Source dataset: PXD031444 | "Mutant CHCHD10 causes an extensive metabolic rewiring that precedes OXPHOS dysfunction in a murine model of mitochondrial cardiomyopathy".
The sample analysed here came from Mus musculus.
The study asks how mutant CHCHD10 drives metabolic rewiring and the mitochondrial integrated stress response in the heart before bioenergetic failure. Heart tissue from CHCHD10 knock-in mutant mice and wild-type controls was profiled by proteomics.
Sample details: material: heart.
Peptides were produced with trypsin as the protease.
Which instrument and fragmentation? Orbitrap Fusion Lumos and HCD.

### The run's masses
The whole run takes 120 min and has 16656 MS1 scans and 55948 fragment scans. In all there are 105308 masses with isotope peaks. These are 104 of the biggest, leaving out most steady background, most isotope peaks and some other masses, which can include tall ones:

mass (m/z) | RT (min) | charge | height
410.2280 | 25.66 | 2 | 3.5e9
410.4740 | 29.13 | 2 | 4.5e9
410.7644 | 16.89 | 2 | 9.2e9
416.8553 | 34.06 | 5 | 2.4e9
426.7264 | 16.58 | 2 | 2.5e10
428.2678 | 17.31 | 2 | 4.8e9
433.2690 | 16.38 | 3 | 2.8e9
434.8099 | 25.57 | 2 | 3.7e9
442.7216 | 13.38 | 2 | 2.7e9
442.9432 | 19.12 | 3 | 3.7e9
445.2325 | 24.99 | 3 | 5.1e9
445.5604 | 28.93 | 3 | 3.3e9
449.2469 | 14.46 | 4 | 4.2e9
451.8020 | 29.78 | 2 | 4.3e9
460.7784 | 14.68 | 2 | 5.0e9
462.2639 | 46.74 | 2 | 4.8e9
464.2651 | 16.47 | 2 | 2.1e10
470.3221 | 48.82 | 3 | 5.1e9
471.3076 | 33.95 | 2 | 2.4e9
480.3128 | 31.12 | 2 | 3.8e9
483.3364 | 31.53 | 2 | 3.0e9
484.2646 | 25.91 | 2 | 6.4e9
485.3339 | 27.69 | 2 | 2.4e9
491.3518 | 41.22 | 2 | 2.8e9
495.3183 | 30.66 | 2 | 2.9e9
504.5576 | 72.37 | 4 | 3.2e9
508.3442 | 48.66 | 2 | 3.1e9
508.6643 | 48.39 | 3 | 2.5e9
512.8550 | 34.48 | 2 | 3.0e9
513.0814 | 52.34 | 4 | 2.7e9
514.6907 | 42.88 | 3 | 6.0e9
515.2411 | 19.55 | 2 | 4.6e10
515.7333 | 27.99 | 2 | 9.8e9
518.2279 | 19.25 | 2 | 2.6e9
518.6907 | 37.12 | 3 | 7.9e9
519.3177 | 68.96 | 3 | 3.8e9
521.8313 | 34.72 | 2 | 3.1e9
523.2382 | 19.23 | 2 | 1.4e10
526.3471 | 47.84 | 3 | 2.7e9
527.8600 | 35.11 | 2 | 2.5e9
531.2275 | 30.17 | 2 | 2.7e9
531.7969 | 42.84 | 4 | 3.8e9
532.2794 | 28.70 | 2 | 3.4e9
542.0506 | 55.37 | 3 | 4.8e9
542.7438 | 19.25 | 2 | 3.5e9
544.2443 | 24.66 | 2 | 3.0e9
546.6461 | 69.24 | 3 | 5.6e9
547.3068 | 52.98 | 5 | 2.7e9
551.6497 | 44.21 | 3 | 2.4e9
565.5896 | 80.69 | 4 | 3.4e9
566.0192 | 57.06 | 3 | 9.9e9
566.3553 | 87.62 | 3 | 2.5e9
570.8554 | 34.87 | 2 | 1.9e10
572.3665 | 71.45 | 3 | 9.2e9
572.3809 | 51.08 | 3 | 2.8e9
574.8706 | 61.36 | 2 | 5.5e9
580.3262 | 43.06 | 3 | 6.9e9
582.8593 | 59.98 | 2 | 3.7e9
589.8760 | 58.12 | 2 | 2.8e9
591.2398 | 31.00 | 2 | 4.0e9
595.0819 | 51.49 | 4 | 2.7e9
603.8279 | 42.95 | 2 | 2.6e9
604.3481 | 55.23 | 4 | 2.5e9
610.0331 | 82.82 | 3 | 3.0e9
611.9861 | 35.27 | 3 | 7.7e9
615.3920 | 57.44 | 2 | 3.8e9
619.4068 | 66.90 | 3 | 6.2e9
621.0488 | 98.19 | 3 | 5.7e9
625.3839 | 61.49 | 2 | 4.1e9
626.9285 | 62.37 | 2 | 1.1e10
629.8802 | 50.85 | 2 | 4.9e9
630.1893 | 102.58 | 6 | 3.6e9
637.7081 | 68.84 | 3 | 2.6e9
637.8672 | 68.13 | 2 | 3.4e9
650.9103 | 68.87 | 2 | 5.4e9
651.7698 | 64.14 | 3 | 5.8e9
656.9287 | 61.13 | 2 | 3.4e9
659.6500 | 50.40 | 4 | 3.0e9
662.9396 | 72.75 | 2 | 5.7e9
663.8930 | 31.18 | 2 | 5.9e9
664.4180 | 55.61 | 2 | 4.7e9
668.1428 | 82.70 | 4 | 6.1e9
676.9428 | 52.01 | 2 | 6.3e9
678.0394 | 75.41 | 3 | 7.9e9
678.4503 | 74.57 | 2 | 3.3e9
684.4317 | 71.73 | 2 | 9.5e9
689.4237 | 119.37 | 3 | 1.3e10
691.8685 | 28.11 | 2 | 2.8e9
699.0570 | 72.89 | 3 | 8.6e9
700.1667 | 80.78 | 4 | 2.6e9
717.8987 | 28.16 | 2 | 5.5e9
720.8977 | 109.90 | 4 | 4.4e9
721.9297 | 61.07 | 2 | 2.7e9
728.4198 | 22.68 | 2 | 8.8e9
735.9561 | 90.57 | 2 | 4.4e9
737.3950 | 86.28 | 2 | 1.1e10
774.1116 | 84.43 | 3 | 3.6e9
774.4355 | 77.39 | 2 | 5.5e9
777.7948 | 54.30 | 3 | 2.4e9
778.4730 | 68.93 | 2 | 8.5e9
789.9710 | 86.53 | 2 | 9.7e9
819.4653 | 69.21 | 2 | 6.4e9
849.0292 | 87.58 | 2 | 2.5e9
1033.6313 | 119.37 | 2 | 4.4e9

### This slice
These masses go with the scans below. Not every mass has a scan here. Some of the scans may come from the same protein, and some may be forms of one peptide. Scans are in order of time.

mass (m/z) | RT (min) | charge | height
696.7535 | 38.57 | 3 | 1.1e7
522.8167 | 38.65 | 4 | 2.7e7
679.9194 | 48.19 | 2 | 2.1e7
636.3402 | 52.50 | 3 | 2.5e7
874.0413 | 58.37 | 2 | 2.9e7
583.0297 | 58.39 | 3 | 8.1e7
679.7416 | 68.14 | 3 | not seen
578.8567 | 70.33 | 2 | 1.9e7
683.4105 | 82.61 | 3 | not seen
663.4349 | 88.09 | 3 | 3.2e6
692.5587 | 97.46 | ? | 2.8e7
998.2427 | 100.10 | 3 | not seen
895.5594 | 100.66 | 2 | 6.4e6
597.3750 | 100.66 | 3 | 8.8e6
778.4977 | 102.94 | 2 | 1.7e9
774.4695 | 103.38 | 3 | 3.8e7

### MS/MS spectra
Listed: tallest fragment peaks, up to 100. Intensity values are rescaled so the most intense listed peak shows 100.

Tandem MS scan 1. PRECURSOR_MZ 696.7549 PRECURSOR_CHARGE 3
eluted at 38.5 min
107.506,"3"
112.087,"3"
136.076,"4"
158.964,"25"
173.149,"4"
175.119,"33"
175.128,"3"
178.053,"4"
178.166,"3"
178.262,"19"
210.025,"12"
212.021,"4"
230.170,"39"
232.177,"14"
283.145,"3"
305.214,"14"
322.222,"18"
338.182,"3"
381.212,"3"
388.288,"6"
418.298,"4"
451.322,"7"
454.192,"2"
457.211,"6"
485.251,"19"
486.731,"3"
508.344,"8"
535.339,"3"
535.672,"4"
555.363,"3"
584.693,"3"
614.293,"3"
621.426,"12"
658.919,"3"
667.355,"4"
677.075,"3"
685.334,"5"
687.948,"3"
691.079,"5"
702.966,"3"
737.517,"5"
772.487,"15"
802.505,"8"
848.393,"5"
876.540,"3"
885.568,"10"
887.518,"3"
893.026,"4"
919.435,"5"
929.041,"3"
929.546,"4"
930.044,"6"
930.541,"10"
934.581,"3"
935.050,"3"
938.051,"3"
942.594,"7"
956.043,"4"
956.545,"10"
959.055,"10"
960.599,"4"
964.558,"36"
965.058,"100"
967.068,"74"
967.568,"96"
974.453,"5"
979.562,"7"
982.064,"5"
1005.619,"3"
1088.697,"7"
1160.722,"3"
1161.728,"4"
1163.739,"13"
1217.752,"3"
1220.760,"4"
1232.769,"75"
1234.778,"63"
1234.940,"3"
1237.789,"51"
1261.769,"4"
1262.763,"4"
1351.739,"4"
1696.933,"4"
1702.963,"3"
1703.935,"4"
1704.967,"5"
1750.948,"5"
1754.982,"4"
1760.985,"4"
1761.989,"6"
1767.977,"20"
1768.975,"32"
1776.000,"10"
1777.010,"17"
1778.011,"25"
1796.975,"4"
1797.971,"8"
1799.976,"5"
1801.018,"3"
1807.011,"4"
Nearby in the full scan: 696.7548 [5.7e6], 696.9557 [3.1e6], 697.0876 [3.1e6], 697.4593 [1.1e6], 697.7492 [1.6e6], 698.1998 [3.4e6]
ID: (+304.21)-K(+304.21)K(+304.21)AYAEFYR
Estimated confidence: 90%
Other contenders: none close
Peak labels: y1 at 175.12, y2 at 338.18, y3 at 485.25, y4 at 614.29, y5 at 685.33, y6 at 848.39, y7 at 919.44, y8 at 1351.74, b1 at 737.52, b6 2+ at 802.51, prec-NH3 3+ at 691.08, Imm-R-NH3 at 112.09, Imm-Y at 136.08, intact tag at 305.21

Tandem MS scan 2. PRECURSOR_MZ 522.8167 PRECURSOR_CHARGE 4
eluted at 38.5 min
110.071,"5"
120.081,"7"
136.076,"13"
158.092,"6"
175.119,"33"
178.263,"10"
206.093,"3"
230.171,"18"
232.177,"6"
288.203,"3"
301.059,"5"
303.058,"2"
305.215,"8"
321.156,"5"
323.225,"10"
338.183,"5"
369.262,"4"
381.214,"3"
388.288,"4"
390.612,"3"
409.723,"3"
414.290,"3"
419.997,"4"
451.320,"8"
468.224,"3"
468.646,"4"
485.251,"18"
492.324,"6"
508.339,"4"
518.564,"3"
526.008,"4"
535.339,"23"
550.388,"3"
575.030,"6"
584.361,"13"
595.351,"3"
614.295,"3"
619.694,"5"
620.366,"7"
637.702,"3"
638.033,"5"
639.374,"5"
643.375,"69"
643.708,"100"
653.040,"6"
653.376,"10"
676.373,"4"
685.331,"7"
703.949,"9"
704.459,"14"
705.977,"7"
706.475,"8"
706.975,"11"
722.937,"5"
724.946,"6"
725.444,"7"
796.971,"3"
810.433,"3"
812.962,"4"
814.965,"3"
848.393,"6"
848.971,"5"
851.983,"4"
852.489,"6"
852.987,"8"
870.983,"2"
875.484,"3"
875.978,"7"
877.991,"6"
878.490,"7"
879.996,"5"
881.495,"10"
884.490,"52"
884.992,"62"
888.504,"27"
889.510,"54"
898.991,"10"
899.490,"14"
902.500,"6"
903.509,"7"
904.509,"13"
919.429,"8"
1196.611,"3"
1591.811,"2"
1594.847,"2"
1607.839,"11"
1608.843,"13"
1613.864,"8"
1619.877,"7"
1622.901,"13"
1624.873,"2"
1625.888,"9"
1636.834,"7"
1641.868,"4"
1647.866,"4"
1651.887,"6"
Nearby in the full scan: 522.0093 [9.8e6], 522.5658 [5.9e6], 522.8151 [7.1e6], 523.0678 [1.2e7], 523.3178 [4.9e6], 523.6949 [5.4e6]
The same neutral mass as scan 1, at another charge and at about the same time. The peaks in common include that scan's y1, y2, y3, y4, y5, y6 and y7.
ID: (+304.21)-K(+304.21)K(+304.21)AYAEFYR
Estimated confidence: 99%
Other contenders: none close
Peak labels: y1 at 175.12, y2 at 338.18, y3 at 485.25, y4 at 614.30, y5 at 685.33, y6 at 848.39, y7 at 919.43, y8 2+ at 676.37, b1 2+ at 369.26, b2 3+ at 390.61, b3 3+ at 414.29, b4 3+ at 468.65, b5 3+ at 492.32, b6 3+ at 535.34, b7 3+ at 584.36, y1-NH3 at 158.09, y2-NH3 at 321.16, y3-NH3 at 468.22, prec-NH3 4+ at 518.56, Imm-F at 120.08, Imm-Y at 136.08, intact tag at 305.22

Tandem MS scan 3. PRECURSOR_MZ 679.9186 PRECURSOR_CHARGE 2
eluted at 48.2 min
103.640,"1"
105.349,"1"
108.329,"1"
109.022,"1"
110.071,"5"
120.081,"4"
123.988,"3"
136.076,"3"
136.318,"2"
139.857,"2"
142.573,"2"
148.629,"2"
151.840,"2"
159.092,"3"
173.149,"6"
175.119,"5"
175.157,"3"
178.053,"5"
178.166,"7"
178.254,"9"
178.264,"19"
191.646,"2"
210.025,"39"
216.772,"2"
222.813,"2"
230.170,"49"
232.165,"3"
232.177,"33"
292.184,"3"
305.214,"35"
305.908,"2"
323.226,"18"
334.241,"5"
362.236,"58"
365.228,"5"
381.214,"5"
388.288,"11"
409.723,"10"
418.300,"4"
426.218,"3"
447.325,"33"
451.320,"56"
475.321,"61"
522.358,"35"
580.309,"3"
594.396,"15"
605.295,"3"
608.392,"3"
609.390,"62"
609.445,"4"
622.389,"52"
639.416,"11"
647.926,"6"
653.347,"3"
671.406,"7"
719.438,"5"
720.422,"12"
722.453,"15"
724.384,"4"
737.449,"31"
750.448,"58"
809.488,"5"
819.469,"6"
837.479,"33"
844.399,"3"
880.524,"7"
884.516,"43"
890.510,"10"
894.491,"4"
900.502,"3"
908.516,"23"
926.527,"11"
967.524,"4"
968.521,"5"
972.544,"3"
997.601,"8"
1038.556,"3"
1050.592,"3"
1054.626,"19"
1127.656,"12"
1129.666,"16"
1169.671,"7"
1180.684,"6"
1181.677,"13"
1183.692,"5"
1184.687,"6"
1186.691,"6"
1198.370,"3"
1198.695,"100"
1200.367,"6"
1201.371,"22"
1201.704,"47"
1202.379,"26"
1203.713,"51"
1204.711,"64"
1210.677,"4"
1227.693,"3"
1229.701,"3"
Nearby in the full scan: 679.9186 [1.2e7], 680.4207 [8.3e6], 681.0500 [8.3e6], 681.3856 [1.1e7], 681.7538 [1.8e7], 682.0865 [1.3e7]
ID: (+304.21)-GIFQSAK(+304.21)
Estimated confidence: 99%
Other contenders: none close
Peak labels: y1 at 451.32, y2 at 522.36, y3 at 609.39, y4 at 737.45, y5 at 884.52, y6 at 997.60, b1 at 362.24, b2 at 475.32, b3 at 622.39, b4 at 750.45, b5 at 837.48, b6 at 908.52, y4-H2O at 719.44, y4-NH3 at 720.42, b5-H2O at 819.47, b6-H2O at 890.51, a1 at 334.24, a2 at 447.33, a3 at 594.40, a4 at 722.45, a5 at 809.49, a6 at 880.52, prec-NH3 2+ at 671.41, Imm-F at 120.08, intact tag at 305.21

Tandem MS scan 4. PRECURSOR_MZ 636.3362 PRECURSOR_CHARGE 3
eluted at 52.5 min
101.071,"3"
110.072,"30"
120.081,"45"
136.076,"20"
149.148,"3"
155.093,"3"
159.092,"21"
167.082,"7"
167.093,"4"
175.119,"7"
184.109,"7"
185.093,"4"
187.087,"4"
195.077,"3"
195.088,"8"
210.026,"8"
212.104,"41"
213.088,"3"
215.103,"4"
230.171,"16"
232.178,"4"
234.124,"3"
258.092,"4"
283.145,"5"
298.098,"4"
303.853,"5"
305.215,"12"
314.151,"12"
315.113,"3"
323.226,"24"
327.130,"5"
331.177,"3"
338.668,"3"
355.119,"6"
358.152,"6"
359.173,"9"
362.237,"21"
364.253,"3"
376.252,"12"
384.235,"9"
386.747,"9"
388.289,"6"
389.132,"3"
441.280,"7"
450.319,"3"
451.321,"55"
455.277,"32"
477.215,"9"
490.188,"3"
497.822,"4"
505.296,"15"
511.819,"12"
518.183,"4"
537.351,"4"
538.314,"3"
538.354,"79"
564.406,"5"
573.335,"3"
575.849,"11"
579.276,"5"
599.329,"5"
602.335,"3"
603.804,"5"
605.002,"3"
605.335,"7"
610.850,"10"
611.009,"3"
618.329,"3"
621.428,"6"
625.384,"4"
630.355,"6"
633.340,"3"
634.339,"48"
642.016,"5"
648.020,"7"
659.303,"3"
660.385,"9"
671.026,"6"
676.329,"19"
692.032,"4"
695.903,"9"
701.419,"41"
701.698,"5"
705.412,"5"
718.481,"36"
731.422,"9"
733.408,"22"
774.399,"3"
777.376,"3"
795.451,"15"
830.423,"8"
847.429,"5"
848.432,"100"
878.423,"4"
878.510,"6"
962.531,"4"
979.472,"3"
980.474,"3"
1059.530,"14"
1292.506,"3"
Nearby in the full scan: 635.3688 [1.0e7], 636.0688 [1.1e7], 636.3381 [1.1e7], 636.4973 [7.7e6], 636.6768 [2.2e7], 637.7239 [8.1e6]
ID: (+304.21)-AEEVDPNFYSK(+304.21)
Estimated confidence: 90%
Other contenders: none close
Peak labels: y1 at 451.32, y2 at 538.35, y3 at 701.42, y5 at 962.53, b1 at 376.25, b2 at 505.30, b3 at 634.34, b4 at 733.41, b5 at 848.43, b7 at 1059.53, b5-H2O at 830.42, a4 at 705.41, internal-PN-CO at 184.11, internal-DP-CO at 185.09, internal-PN at 212.10, internal-DP at 213.09, internal-VD at 215.10, internal-DPN at 327.13, internal-PNF at 359.17, Imm-F at 120.08, Imm-Y at 136.08, intact tag at 305.22

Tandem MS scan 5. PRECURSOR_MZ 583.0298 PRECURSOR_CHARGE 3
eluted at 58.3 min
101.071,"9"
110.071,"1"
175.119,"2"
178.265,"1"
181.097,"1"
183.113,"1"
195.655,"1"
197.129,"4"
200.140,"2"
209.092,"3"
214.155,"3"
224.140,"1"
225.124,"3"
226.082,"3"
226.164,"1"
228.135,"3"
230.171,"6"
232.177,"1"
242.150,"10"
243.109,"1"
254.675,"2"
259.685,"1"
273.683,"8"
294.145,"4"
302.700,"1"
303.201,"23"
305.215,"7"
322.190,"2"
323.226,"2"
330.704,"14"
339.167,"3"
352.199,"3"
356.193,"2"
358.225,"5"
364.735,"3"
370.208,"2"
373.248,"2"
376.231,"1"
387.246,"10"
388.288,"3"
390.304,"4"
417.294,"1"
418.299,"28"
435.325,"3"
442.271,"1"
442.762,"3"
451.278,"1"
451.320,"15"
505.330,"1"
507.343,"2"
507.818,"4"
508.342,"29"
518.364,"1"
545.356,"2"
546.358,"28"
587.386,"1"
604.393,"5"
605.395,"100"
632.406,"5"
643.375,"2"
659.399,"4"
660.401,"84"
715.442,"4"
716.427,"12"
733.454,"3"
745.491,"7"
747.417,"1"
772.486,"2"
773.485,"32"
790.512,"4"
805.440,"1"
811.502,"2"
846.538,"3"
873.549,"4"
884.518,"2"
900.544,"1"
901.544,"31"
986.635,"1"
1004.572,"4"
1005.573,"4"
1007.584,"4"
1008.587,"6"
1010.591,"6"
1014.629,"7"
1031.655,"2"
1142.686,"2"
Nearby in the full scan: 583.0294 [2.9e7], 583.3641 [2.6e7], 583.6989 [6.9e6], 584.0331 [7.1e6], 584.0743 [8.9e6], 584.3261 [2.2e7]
ID: (+304.21)-LQNLQLQPGK(+304.21)
Estimated confidence: 99%
Other contenders: none close
Peak labels: y1 at 451.32, y1 2+ at 226.16, y2 at 508.34, y2 2+ at 254.68, y3 at 605.40, y3 2+ at 303.20, y4 at 733.45, y5 at 846.54, b1 at 418.30, b2 at 546.36, b3 at 660.40, b4 at 773.49, b5 at 901.54, b6 at 1014.63, b7 at 1142.69, y3-H2O at 587.39, y4-H2O at 715.44, y4-NH3 at 716.43, b3-NH3 at 643.38, b5-NH3 at 884.52, a1 at 390.30, a2 at 518.36, a3 at 632.41, a4 at 745.49, a5 at 873.55, a6 at 986.64, internal-NL-CO at 200.14, internal-LQ-CO at 214.16, internal-NL at 228.14, internal-LQ at 242.15, internal-QN at 243.11, internal-QNL at 356.19, internal-QLQ at 370.21, Imm-Q at 101.07, intact tag at 305.22

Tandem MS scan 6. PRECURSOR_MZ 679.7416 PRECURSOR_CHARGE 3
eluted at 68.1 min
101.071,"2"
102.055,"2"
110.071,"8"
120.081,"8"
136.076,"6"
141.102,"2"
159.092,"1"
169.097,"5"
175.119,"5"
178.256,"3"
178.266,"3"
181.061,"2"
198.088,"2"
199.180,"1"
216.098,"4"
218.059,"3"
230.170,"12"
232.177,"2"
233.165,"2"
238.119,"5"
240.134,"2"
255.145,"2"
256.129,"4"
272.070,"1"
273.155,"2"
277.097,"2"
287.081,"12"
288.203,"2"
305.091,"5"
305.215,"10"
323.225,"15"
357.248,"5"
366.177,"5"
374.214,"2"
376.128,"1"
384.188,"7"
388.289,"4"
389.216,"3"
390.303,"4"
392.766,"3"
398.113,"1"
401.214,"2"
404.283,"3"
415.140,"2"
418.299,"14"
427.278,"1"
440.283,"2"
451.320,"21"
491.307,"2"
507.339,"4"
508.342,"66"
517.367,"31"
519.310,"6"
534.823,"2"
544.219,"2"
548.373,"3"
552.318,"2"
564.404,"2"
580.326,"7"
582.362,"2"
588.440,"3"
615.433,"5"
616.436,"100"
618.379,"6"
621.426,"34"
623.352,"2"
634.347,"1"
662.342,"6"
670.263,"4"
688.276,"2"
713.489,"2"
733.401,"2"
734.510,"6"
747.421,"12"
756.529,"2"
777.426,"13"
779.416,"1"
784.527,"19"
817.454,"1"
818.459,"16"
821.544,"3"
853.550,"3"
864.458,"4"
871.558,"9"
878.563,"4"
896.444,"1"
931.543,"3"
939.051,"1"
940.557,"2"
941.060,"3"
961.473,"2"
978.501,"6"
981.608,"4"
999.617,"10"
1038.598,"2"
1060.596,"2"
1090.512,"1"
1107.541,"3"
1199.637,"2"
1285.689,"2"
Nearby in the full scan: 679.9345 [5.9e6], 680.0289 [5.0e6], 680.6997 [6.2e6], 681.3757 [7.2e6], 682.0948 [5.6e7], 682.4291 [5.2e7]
ID: (+304.21)-LVVPASQC(+57.02)GSLIGK(+304.21)
Estimated confidence: 99%
Other contenders: none close
Peak labels: y1 at 451.32, y2 at 508.34, y3 at 621.43, y4 at 734.51, y5 at 821.54, y6 at 878.56, y7 at 1038.60, b1 at 418.30, b2 at 517.37, b3 at 616.44, b4 at 713.49, b5 at 784.53, b6 at 871.56, b7 at 999.62, b6-H2O at 853.55, b7-H2O at 981.61, b9-NH3 at 1199.64, b10-H2O at 1285.69, a1 at 390.30, a3 at 588.44, a5 at 756.53, internal-PA-CO at 141.10, internal-PA at 169.10, internal-SQ-H2O at 198.09, internal-SQ at 216.10, internal-C(+57.02)G at 218.06, internal-PAS-H2O at 238.12, internal-PAS at 256.13, internal-C(+57.02)GS-H2O at 287.08, internal-C(+57.02)GS at 305.09, internal-SQC(+57.02) at 376.13, internal-PASQ at 384.19, internal-PASQC(+57.02) at 544.22, Imm-Q at 101.07, intact tag at 305.22

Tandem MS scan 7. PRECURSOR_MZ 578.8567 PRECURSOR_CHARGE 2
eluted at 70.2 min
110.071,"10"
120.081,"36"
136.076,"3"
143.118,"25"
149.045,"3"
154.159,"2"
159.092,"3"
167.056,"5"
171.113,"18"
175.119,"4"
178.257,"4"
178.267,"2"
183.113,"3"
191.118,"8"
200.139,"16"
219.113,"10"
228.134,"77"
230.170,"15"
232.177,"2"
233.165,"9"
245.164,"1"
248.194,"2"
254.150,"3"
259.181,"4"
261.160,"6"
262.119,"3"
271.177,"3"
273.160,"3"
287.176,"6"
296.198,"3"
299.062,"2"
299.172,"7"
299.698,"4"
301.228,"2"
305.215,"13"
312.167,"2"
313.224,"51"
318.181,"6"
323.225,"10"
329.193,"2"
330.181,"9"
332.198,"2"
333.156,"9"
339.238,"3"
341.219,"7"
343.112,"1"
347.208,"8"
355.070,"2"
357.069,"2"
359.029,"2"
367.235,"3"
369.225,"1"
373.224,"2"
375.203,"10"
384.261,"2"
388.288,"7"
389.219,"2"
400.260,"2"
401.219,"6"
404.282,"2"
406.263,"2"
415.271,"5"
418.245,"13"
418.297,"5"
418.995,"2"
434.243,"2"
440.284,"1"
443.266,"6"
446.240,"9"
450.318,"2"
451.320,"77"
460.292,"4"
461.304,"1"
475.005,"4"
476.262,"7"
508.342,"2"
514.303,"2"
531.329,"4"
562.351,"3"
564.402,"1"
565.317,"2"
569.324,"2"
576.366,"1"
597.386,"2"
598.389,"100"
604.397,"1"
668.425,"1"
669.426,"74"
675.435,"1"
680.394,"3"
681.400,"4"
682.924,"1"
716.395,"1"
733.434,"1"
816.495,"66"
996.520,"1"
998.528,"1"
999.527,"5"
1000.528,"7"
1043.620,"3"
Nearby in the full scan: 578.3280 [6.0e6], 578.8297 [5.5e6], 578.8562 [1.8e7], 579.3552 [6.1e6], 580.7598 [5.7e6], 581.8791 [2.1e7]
ID: IGGIFAFK(+304.21)
Estimated confidence: 99%
Other contenders: none close
Peak labels: y1 at 451.32, y2 at 598.39, y3 at 669.43, y4 at 816.50, y7 at 1043.62, b2 at 171.11, b3 at 228.13, b4 at 341.22, a2 at 143.12, a3 at 200.14, a4 at 313.22, internal-FA-CO at 191.12, internal-FA at 219.11, internal-IF-CO at 233.17, internal-IF at 261.16, internal-GIF at 318.18, internal-IFA at 332.20, internal-GGIF at 375.20, internal-GIFA at 389.22, Imm-F at 120.08, intact tag at 305.22

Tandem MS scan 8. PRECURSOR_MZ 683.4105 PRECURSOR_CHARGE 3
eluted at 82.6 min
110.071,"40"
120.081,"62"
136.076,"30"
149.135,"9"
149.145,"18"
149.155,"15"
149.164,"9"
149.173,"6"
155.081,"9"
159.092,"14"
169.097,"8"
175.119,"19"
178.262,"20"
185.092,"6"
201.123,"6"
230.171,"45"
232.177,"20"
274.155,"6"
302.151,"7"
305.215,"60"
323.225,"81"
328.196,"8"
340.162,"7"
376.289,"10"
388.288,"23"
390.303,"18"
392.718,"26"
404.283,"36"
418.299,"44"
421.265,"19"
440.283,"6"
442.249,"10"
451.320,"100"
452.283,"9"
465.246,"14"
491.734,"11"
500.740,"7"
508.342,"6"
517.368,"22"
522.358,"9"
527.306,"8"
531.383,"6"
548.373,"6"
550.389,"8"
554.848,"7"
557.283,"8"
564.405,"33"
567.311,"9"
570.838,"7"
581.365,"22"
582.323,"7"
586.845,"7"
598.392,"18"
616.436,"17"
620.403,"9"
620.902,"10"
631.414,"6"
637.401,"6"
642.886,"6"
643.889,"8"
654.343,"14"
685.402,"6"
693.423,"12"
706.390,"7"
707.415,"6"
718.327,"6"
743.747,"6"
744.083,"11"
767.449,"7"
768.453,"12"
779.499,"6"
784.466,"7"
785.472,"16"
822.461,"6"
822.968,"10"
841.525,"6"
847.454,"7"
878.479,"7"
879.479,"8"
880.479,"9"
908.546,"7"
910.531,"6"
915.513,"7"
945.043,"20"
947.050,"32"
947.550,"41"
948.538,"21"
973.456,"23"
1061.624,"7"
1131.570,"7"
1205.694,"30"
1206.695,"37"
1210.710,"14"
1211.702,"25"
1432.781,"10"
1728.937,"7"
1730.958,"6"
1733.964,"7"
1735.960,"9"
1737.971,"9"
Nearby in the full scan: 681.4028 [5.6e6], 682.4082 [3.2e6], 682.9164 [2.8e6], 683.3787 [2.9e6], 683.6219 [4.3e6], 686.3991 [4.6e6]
ID: (+304.21)-VLVYEALDYAK(+304.21)R
Estimated confidence: 90%
Other contenders: none close
Peak labels: y1 at 175.12, y4 at 841.53, y4 2+ at 421.27, y7 2+ at 570.84, y9 at 1432.78, y11 2+ at 822.97, b1 at 404.28, b2 at 517.37, b3 at 616.44, b4 at 779.50, b5 at 908.55, a1 at 376.29, Imm-Y at 136.08, intact tag at 305.22

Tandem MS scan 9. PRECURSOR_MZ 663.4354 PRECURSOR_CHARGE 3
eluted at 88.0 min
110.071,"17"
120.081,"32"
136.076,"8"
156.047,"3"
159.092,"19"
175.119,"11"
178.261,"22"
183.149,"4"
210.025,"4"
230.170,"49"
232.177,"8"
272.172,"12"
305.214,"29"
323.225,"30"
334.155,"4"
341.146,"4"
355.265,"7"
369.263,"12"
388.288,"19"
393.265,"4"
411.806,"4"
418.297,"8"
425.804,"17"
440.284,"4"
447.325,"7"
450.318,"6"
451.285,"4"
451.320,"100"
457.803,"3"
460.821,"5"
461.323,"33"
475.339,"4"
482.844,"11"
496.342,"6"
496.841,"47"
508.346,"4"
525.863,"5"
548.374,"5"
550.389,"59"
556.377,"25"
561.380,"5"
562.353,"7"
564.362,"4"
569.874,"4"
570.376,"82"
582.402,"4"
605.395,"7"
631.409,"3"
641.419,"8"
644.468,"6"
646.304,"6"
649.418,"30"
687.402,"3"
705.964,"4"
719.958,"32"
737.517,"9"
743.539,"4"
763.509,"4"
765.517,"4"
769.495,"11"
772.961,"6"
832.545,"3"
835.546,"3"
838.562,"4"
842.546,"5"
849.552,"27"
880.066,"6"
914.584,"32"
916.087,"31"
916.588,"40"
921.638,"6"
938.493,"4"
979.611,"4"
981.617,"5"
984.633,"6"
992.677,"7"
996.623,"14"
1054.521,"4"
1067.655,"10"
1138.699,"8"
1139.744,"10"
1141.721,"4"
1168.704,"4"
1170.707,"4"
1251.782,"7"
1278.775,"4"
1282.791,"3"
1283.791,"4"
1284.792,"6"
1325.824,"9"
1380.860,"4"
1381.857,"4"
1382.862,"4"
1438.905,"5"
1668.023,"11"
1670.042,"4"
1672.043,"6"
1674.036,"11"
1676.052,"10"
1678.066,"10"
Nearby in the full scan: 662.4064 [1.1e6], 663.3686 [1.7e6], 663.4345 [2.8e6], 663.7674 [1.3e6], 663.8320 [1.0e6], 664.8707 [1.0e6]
ID: (+304.21)-K(+304.21)LAAFWLVK(+304.21)
Estimated confidence: 99%
Other contenders: none close
Peak labels: y1 at 451.32, y2 at 550.39, y4 at 849.55, y5 at 996.62, y6 at 1067.66, y7 at 1138.70, y8 at 1251.78, b1 at 737.52, b1 2+ at 369.26, b2 2+ at 425.80, b3 at 921.64, b3 2+ at 461.32, b4 at 992.68, b4 2+ at 496.84, b5 at 1139.74, b5 2+ at 570.38, b6 at 1325.82, b7 at 1438.91, b7 2+ at 719.96, b8 2+ at 769.50, internal-FW at 334.16, Imm-F at 120.08, Imm-W at 159.09, intact tag at 305.21

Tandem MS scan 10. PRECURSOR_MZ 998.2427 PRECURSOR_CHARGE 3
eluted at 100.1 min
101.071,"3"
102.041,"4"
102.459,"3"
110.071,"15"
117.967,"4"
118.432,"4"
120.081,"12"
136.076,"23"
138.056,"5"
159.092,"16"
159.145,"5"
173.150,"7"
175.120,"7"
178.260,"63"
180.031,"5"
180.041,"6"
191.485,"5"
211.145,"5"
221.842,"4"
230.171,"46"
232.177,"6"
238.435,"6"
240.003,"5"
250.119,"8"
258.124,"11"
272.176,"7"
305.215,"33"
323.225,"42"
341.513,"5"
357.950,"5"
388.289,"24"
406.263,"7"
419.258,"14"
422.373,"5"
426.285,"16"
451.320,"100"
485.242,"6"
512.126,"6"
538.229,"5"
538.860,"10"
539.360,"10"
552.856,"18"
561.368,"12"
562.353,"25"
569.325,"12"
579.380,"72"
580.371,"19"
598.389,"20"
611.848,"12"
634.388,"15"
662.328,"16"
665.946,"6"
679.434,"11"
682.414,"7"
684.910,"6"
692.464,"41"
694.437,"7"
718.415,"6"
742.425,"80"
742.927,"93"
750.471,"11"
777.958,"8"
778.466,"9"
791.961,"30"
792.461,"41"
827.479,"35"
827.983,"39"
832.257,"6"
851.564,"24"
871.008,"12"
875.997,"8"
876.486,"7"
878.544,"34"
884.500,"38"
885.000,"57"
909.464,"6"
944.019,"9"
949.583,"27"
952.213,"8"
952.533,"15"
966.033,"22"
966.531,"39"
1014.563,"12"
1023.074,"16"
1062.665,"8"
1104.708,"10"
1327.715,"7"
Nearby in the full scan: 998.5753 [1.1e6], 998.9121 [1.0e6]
ID: (+304.21)-NK(+304.21)PGVYTDVANYLAWIQK(+304.21)
Estimated confidence: 99%
Other contenders: none close
Peak labels: y1 at 451.32, y2 at 579.38, y3 at 692.46, y4 at 878.54, y5 at 949.58, y6 at 1062.67, b1 at 419.26, b2 at 851.56, b2 2+ at 426.29, b5 at 1104.71, b5 2+ at 552.86, b6 2+ at 634.39, b7 2+ at 684.91, b8 2+ at 742.43, b9 2+ at 791.96, b10 2+ at 827.48, b11 2+ at 884.50, b12 2+ at 966.03, y2-H2O at 561.37, y2-NH3 at 562.35, internal-AW at 258.12, Imm-Q at 101.07, Imm-Y at 136.08, Imm-W at 159.09, intact tag at 305.22, b8 2+ M+1 at 742.93, b9 2+ M+1 at 792.46, b10 2+ M+1 at 827.98, b11 2+ M+1 at 885.00, b12 2+ M+1 at 966.53

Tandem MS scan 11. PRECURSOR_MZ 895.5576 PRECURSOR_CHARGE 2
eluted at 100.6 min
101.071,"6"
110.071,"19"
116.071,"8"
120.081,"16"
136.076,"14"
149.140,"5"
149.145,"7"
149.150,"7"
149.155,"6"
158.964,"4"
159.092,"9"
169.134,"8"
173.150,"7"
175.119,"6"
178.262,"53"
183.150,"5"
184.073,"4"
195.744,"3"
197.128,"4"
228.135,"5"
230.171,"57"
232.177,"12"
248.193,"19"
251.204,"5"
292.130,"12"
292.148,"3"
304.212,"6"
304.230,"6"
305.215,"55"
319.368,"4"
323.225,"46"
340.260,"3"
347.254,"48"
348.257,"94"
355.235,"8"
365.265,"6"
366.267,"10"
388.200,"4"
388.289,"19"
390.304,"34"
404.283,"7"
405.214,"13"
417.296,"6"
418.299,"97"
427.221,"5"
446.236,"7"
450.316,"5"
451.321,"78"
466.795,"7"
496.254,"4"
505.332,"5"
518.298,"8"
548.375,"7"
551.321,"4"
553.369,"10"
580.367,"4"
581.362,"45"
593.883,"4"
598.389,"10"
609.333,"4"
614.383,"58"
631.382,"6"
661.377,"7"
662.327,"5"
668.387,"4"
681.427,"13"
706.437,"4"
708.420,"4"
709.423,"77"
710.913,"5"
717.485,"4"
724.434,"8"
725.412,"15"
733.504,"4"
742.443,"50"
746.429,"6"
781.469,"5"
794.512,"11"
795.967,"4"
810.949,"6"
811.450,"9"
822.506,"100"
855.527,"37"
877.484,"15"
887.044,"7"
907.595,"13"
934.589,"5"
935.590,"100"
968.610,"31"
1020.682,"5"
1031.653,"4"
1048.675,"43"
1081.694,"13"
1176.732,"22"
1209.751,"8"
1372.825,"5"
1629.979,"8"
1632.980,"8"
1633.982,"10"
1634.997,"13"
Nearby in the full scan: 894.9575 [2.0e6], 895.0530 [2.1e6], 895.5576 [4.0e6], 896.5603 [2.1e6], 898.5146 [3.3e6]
ID: (+304.21)-LYQLLIQYK(+304.21)
Estimated confidence: 99%
Other contenders: none close
Peak labels: y1 at 451.32, y2 at 614.38, y3 at 742.44, y4 at 855.53, y5 at 968.61, y6 at 1081.69, y7 at 1209.75, y8 at 1372.83, b1 at 418.30, b2 at 581.36, b3 at 709.42, b4 at 822.51, b5 at 935.59, b6 at 1048.68, b7 at 1176.73, y3-H2O at 724.43, y3-NH3 at 725.41, b6-NH3 at 1031.65, a1 at 390.30, a2 at 553.37, a3 at 681.43, a4 at 794.51, a5 at 907.60, a6 at 1020.68, prec-NH3 2+ at 887.04, internal-YQ at 292.13, internal-LLI at 340.26, internal-QLL at 355.24, internal-YQL at 405.21, internal-YQLL at 518.30, Imm-Q at 101.07, Imm-Y at 136.08, intact tag at 305.22

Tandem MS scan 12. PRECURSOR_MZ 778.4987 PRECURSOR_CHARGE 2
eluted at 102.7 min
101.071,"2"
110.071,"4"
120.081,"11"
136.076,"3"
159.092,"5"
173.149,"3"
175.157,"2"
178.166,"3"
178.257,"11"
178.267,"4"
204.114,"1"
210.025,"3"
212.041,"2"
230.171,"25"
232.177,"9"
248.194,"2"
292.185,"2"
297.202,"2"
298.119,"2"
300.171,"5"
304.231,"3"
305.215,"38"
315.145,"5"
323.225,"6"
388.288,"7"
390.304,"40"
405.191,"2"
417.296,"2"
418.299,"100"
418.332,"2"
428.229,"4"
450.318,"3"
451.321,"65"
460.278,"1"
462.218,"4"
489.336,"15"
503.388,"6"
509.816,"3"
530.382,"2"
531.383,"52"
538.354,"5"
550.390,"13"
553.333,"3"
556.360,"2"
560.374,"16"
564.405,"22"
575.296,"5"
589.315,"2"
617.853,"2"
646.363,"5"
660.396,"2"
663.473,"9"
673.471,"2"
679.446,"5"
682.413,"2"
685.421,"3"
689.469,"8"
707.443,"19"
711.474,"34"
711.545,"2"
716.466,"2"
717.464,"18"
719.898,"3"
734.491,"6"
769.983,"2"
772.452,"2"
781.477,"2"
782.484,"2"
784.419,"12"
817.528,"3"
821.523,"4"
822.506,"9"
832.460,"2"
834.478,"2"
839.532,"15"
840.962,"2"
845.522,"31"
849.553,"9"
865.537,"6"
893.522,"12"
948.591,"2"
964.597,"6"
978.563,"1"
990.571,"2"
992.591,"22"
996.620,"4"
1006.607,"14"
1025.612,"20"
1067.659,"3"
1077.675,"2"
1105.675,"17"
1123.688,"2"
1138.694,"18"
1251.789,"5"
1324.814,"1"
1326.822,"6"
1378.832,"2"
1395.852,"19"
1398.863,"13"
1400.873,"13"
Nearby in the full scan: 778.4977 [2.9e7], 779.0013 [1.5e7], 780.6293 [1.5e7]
Relative to scan 9, the neutral mass is about 432.30 Da lighter. The peaks in common include scan 9's y1, y2, y4, y5, y6 and y7. Shifted by that mass: scan 9's b3 to 489.34 (b2 here), b4 to 560.37 (b3 here), b5 to 707.44 (b4 here), b6 to 893.52 (b5 here), b7 to 1006.61 (b6 here).
ID: (+304.21)-LAAFWLVK(+304.21)
Estimated confidence: 98%
Other contenders: none close
Peak labels: y1 at 451.32, y2 at 550.39, y3 at 663.47, y4 at 849.55, y5 at 996.62, y6 at 1067.66, y7 at 1138.69, b1 at 418.30, b2 at 489.34, b3 at 560.37, b4 at 707.44, b5 at 893.52, b6 at 1006.61, b7 at 1105.68, a1 at 390.30, a4 at 679.45, a7 at 1077.68, prec-NH3 2+ at 769.98, internal-AFW at 405.19, Imm-F at 120.08, Imm-W at 159.09, intact tag at 305.22
Probably mixed in: (+304.21)-ILWQFLK(+304.21) (2+, m/z 778.50): b2 at 531.38, y2 at 564.41, y3 at 711.47, b3 at 717.46, y4 at 839.53, b4 at 845.52, b5 at 992.59, y5 at 1025.61

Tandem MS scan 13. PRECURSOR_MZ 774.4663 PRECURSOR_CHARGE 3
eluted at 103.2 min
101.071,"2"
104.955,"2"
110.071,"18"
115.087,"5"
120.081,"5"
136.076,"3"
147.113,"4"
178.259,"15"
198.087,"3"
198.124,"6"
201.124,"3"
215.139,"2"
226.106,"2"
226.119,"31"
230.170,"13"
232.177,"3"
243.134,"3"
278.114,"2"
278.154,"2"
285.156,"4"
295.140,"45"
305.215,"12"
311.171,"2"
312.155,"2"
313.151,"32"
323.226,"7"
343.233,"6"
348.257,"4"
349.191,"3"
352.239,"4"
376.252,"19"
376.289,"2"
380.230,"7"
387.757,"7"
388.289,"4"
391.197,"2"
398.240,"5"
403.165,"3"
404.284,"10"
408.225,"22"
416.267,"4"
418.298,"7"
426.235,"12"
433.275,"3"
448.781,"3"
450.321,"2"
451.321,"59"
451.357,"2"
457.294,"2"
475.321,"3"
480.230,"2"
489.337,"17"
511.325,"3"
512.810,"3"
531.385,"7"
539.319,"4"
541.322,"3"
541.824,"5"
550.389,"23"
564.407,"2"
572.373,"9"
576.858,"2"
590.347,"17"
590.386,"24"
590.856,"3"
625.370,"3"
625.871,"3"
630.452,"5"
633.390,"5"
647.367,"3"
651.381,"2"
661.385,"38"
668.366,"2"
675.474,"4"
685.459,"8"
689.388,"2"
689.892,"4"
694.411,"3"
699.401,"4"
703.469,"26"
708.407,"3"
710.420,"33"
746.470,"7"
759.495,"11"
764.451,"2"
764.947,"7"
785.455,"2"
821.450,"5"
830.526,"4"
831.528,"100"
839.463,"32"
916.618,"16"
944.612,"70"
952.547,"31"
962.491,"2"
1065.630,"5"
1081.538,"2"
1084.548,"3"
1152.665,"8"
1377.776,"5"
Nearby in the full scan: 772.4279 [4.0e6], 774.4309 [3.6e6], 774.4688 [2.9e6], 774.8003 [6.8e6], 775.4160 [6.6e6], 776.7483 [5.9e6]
ID: (+304.21)-AITIAGIPQSIIEC(+57.02)VK(+304.21)
Estimated confidence: 99%
Other contenders: none close
Peak labels: y1 at 451.32, y2 at 550.39, y3 at 710.42, y4 at 839.46, y5 at 952.55, y6 at 1065.63, y7 at 1152.67, y9 at 1377.78, y9 2+ at 689.39, b1 at 376.25, b2 at 489.34, b3 at 590.39, b4 at 703.47, b6 at 831.53, b7 at 944.61, y4-H2O at 821.45, b3-H2O at 572.37, b4-H2O at 685.46, a1 at 348.26, a4 at 675.47, a7 at 916.62, internal-PQ-CO at 198.12, internal-SI at 201.12, internal-IT at 215.14, internal-PQ at 226.12, internal-IE at 243.13, internal-PQS-H2O at 295.14, internal-PQS at 313.15, internal-IEC(+57.02) at 403.17, internal-IPQS at 426.24, internal-PQSII at 539.32, internal-PQSIIE at 668.37, Imm-Q at 101.07, intact tag at 305.22

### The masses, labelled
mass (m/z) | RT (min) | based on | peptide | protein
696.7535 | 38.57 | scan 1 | (+304.21)-K(+304.21)K(+304.21)AYAEFYR | Cox6c
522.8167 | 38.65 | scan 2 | (+304.21)-K(+304.21)K(+304.21)AYAEFYR | Cox6c
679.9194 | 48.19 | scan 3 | (+304.21)-GIFQSAK(+304.21) | Cox6c
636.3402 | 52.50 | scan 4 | (+304.21)-AEEVDPNFYSK(+304.21) | Rmdn1
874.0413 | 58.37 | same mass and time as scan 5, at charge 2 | (+304.21)-LQNLQLQPGK(+304.21) | Scp2
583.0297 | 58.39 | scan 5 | (+304.21)-LQNLQLQPGK(+304.21) | Scp2
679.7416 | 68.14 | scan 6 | (+304.21)-LVVPASQC(+57.02)GSLIGK(+304.21) | Pcbp2 (or a close relative)
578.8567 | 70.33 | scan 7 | IGGIFAFK(+304.21) | Scp2
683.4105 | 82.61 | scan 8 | (+304.21)-VLVYEALDYAK(+304.21)R | Rmdn1
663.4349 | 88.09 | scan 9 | (+304.21)-K(+304.21)LAAFWLVK(+304.21) | Rmdn1
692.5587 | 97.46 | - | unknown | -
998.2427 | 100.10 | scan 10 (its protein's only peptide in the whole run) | (+304.21)-NK(+304.21)PGVYTDVANYLAWIQK(+304.21) | F12 (rests on one peptide)
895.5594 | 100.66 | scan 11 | (+304.21)-LYQLLIQYK(+304.21) | Rmdn1
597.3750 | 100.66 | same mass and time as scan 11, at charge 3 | (+304.21)-LYQLLIQYK(+304.21) | Rmdn1
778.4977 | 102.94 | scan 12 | (+304.21)-LAAFWLVK(+304.21) | Rmdn1
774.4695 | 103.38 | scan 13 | (+304.21)-AITIAGIPQSIIEC(+57.02)VK(+304.21) | Pcbp2

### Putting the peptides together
- Scans 1, 2 and 3: 2 peptides of Cytochrome c oxidase subunit 6C (Cox6c, Q9CPQ1). These scans cover residues 47-55 and 70-76 of its 76 residues.
- Scans 4, 8, 9, 11 and 12: 5 peptides of Regulator of microtubule dynamics protein 1 (Rmdn1, Q9DCV4). These scans cover residues 97-105, 136-147, 246-256 and 272-280 of its 305 residues.
- Scans 5 and 7: 2 peptides of Sterol carrier protein 2 (Scp2, P32020). These scans cover residues 455-462 and 535-544 of its 547 residues.
- Scans 6 and 13: 2 peptides of Poly(rC)-binding protein 2 (Pcbp2, Q61990). These scans cover residues 102-115 and 145-160 of its 362 residues. 1 of the peptides could also come from a close relative.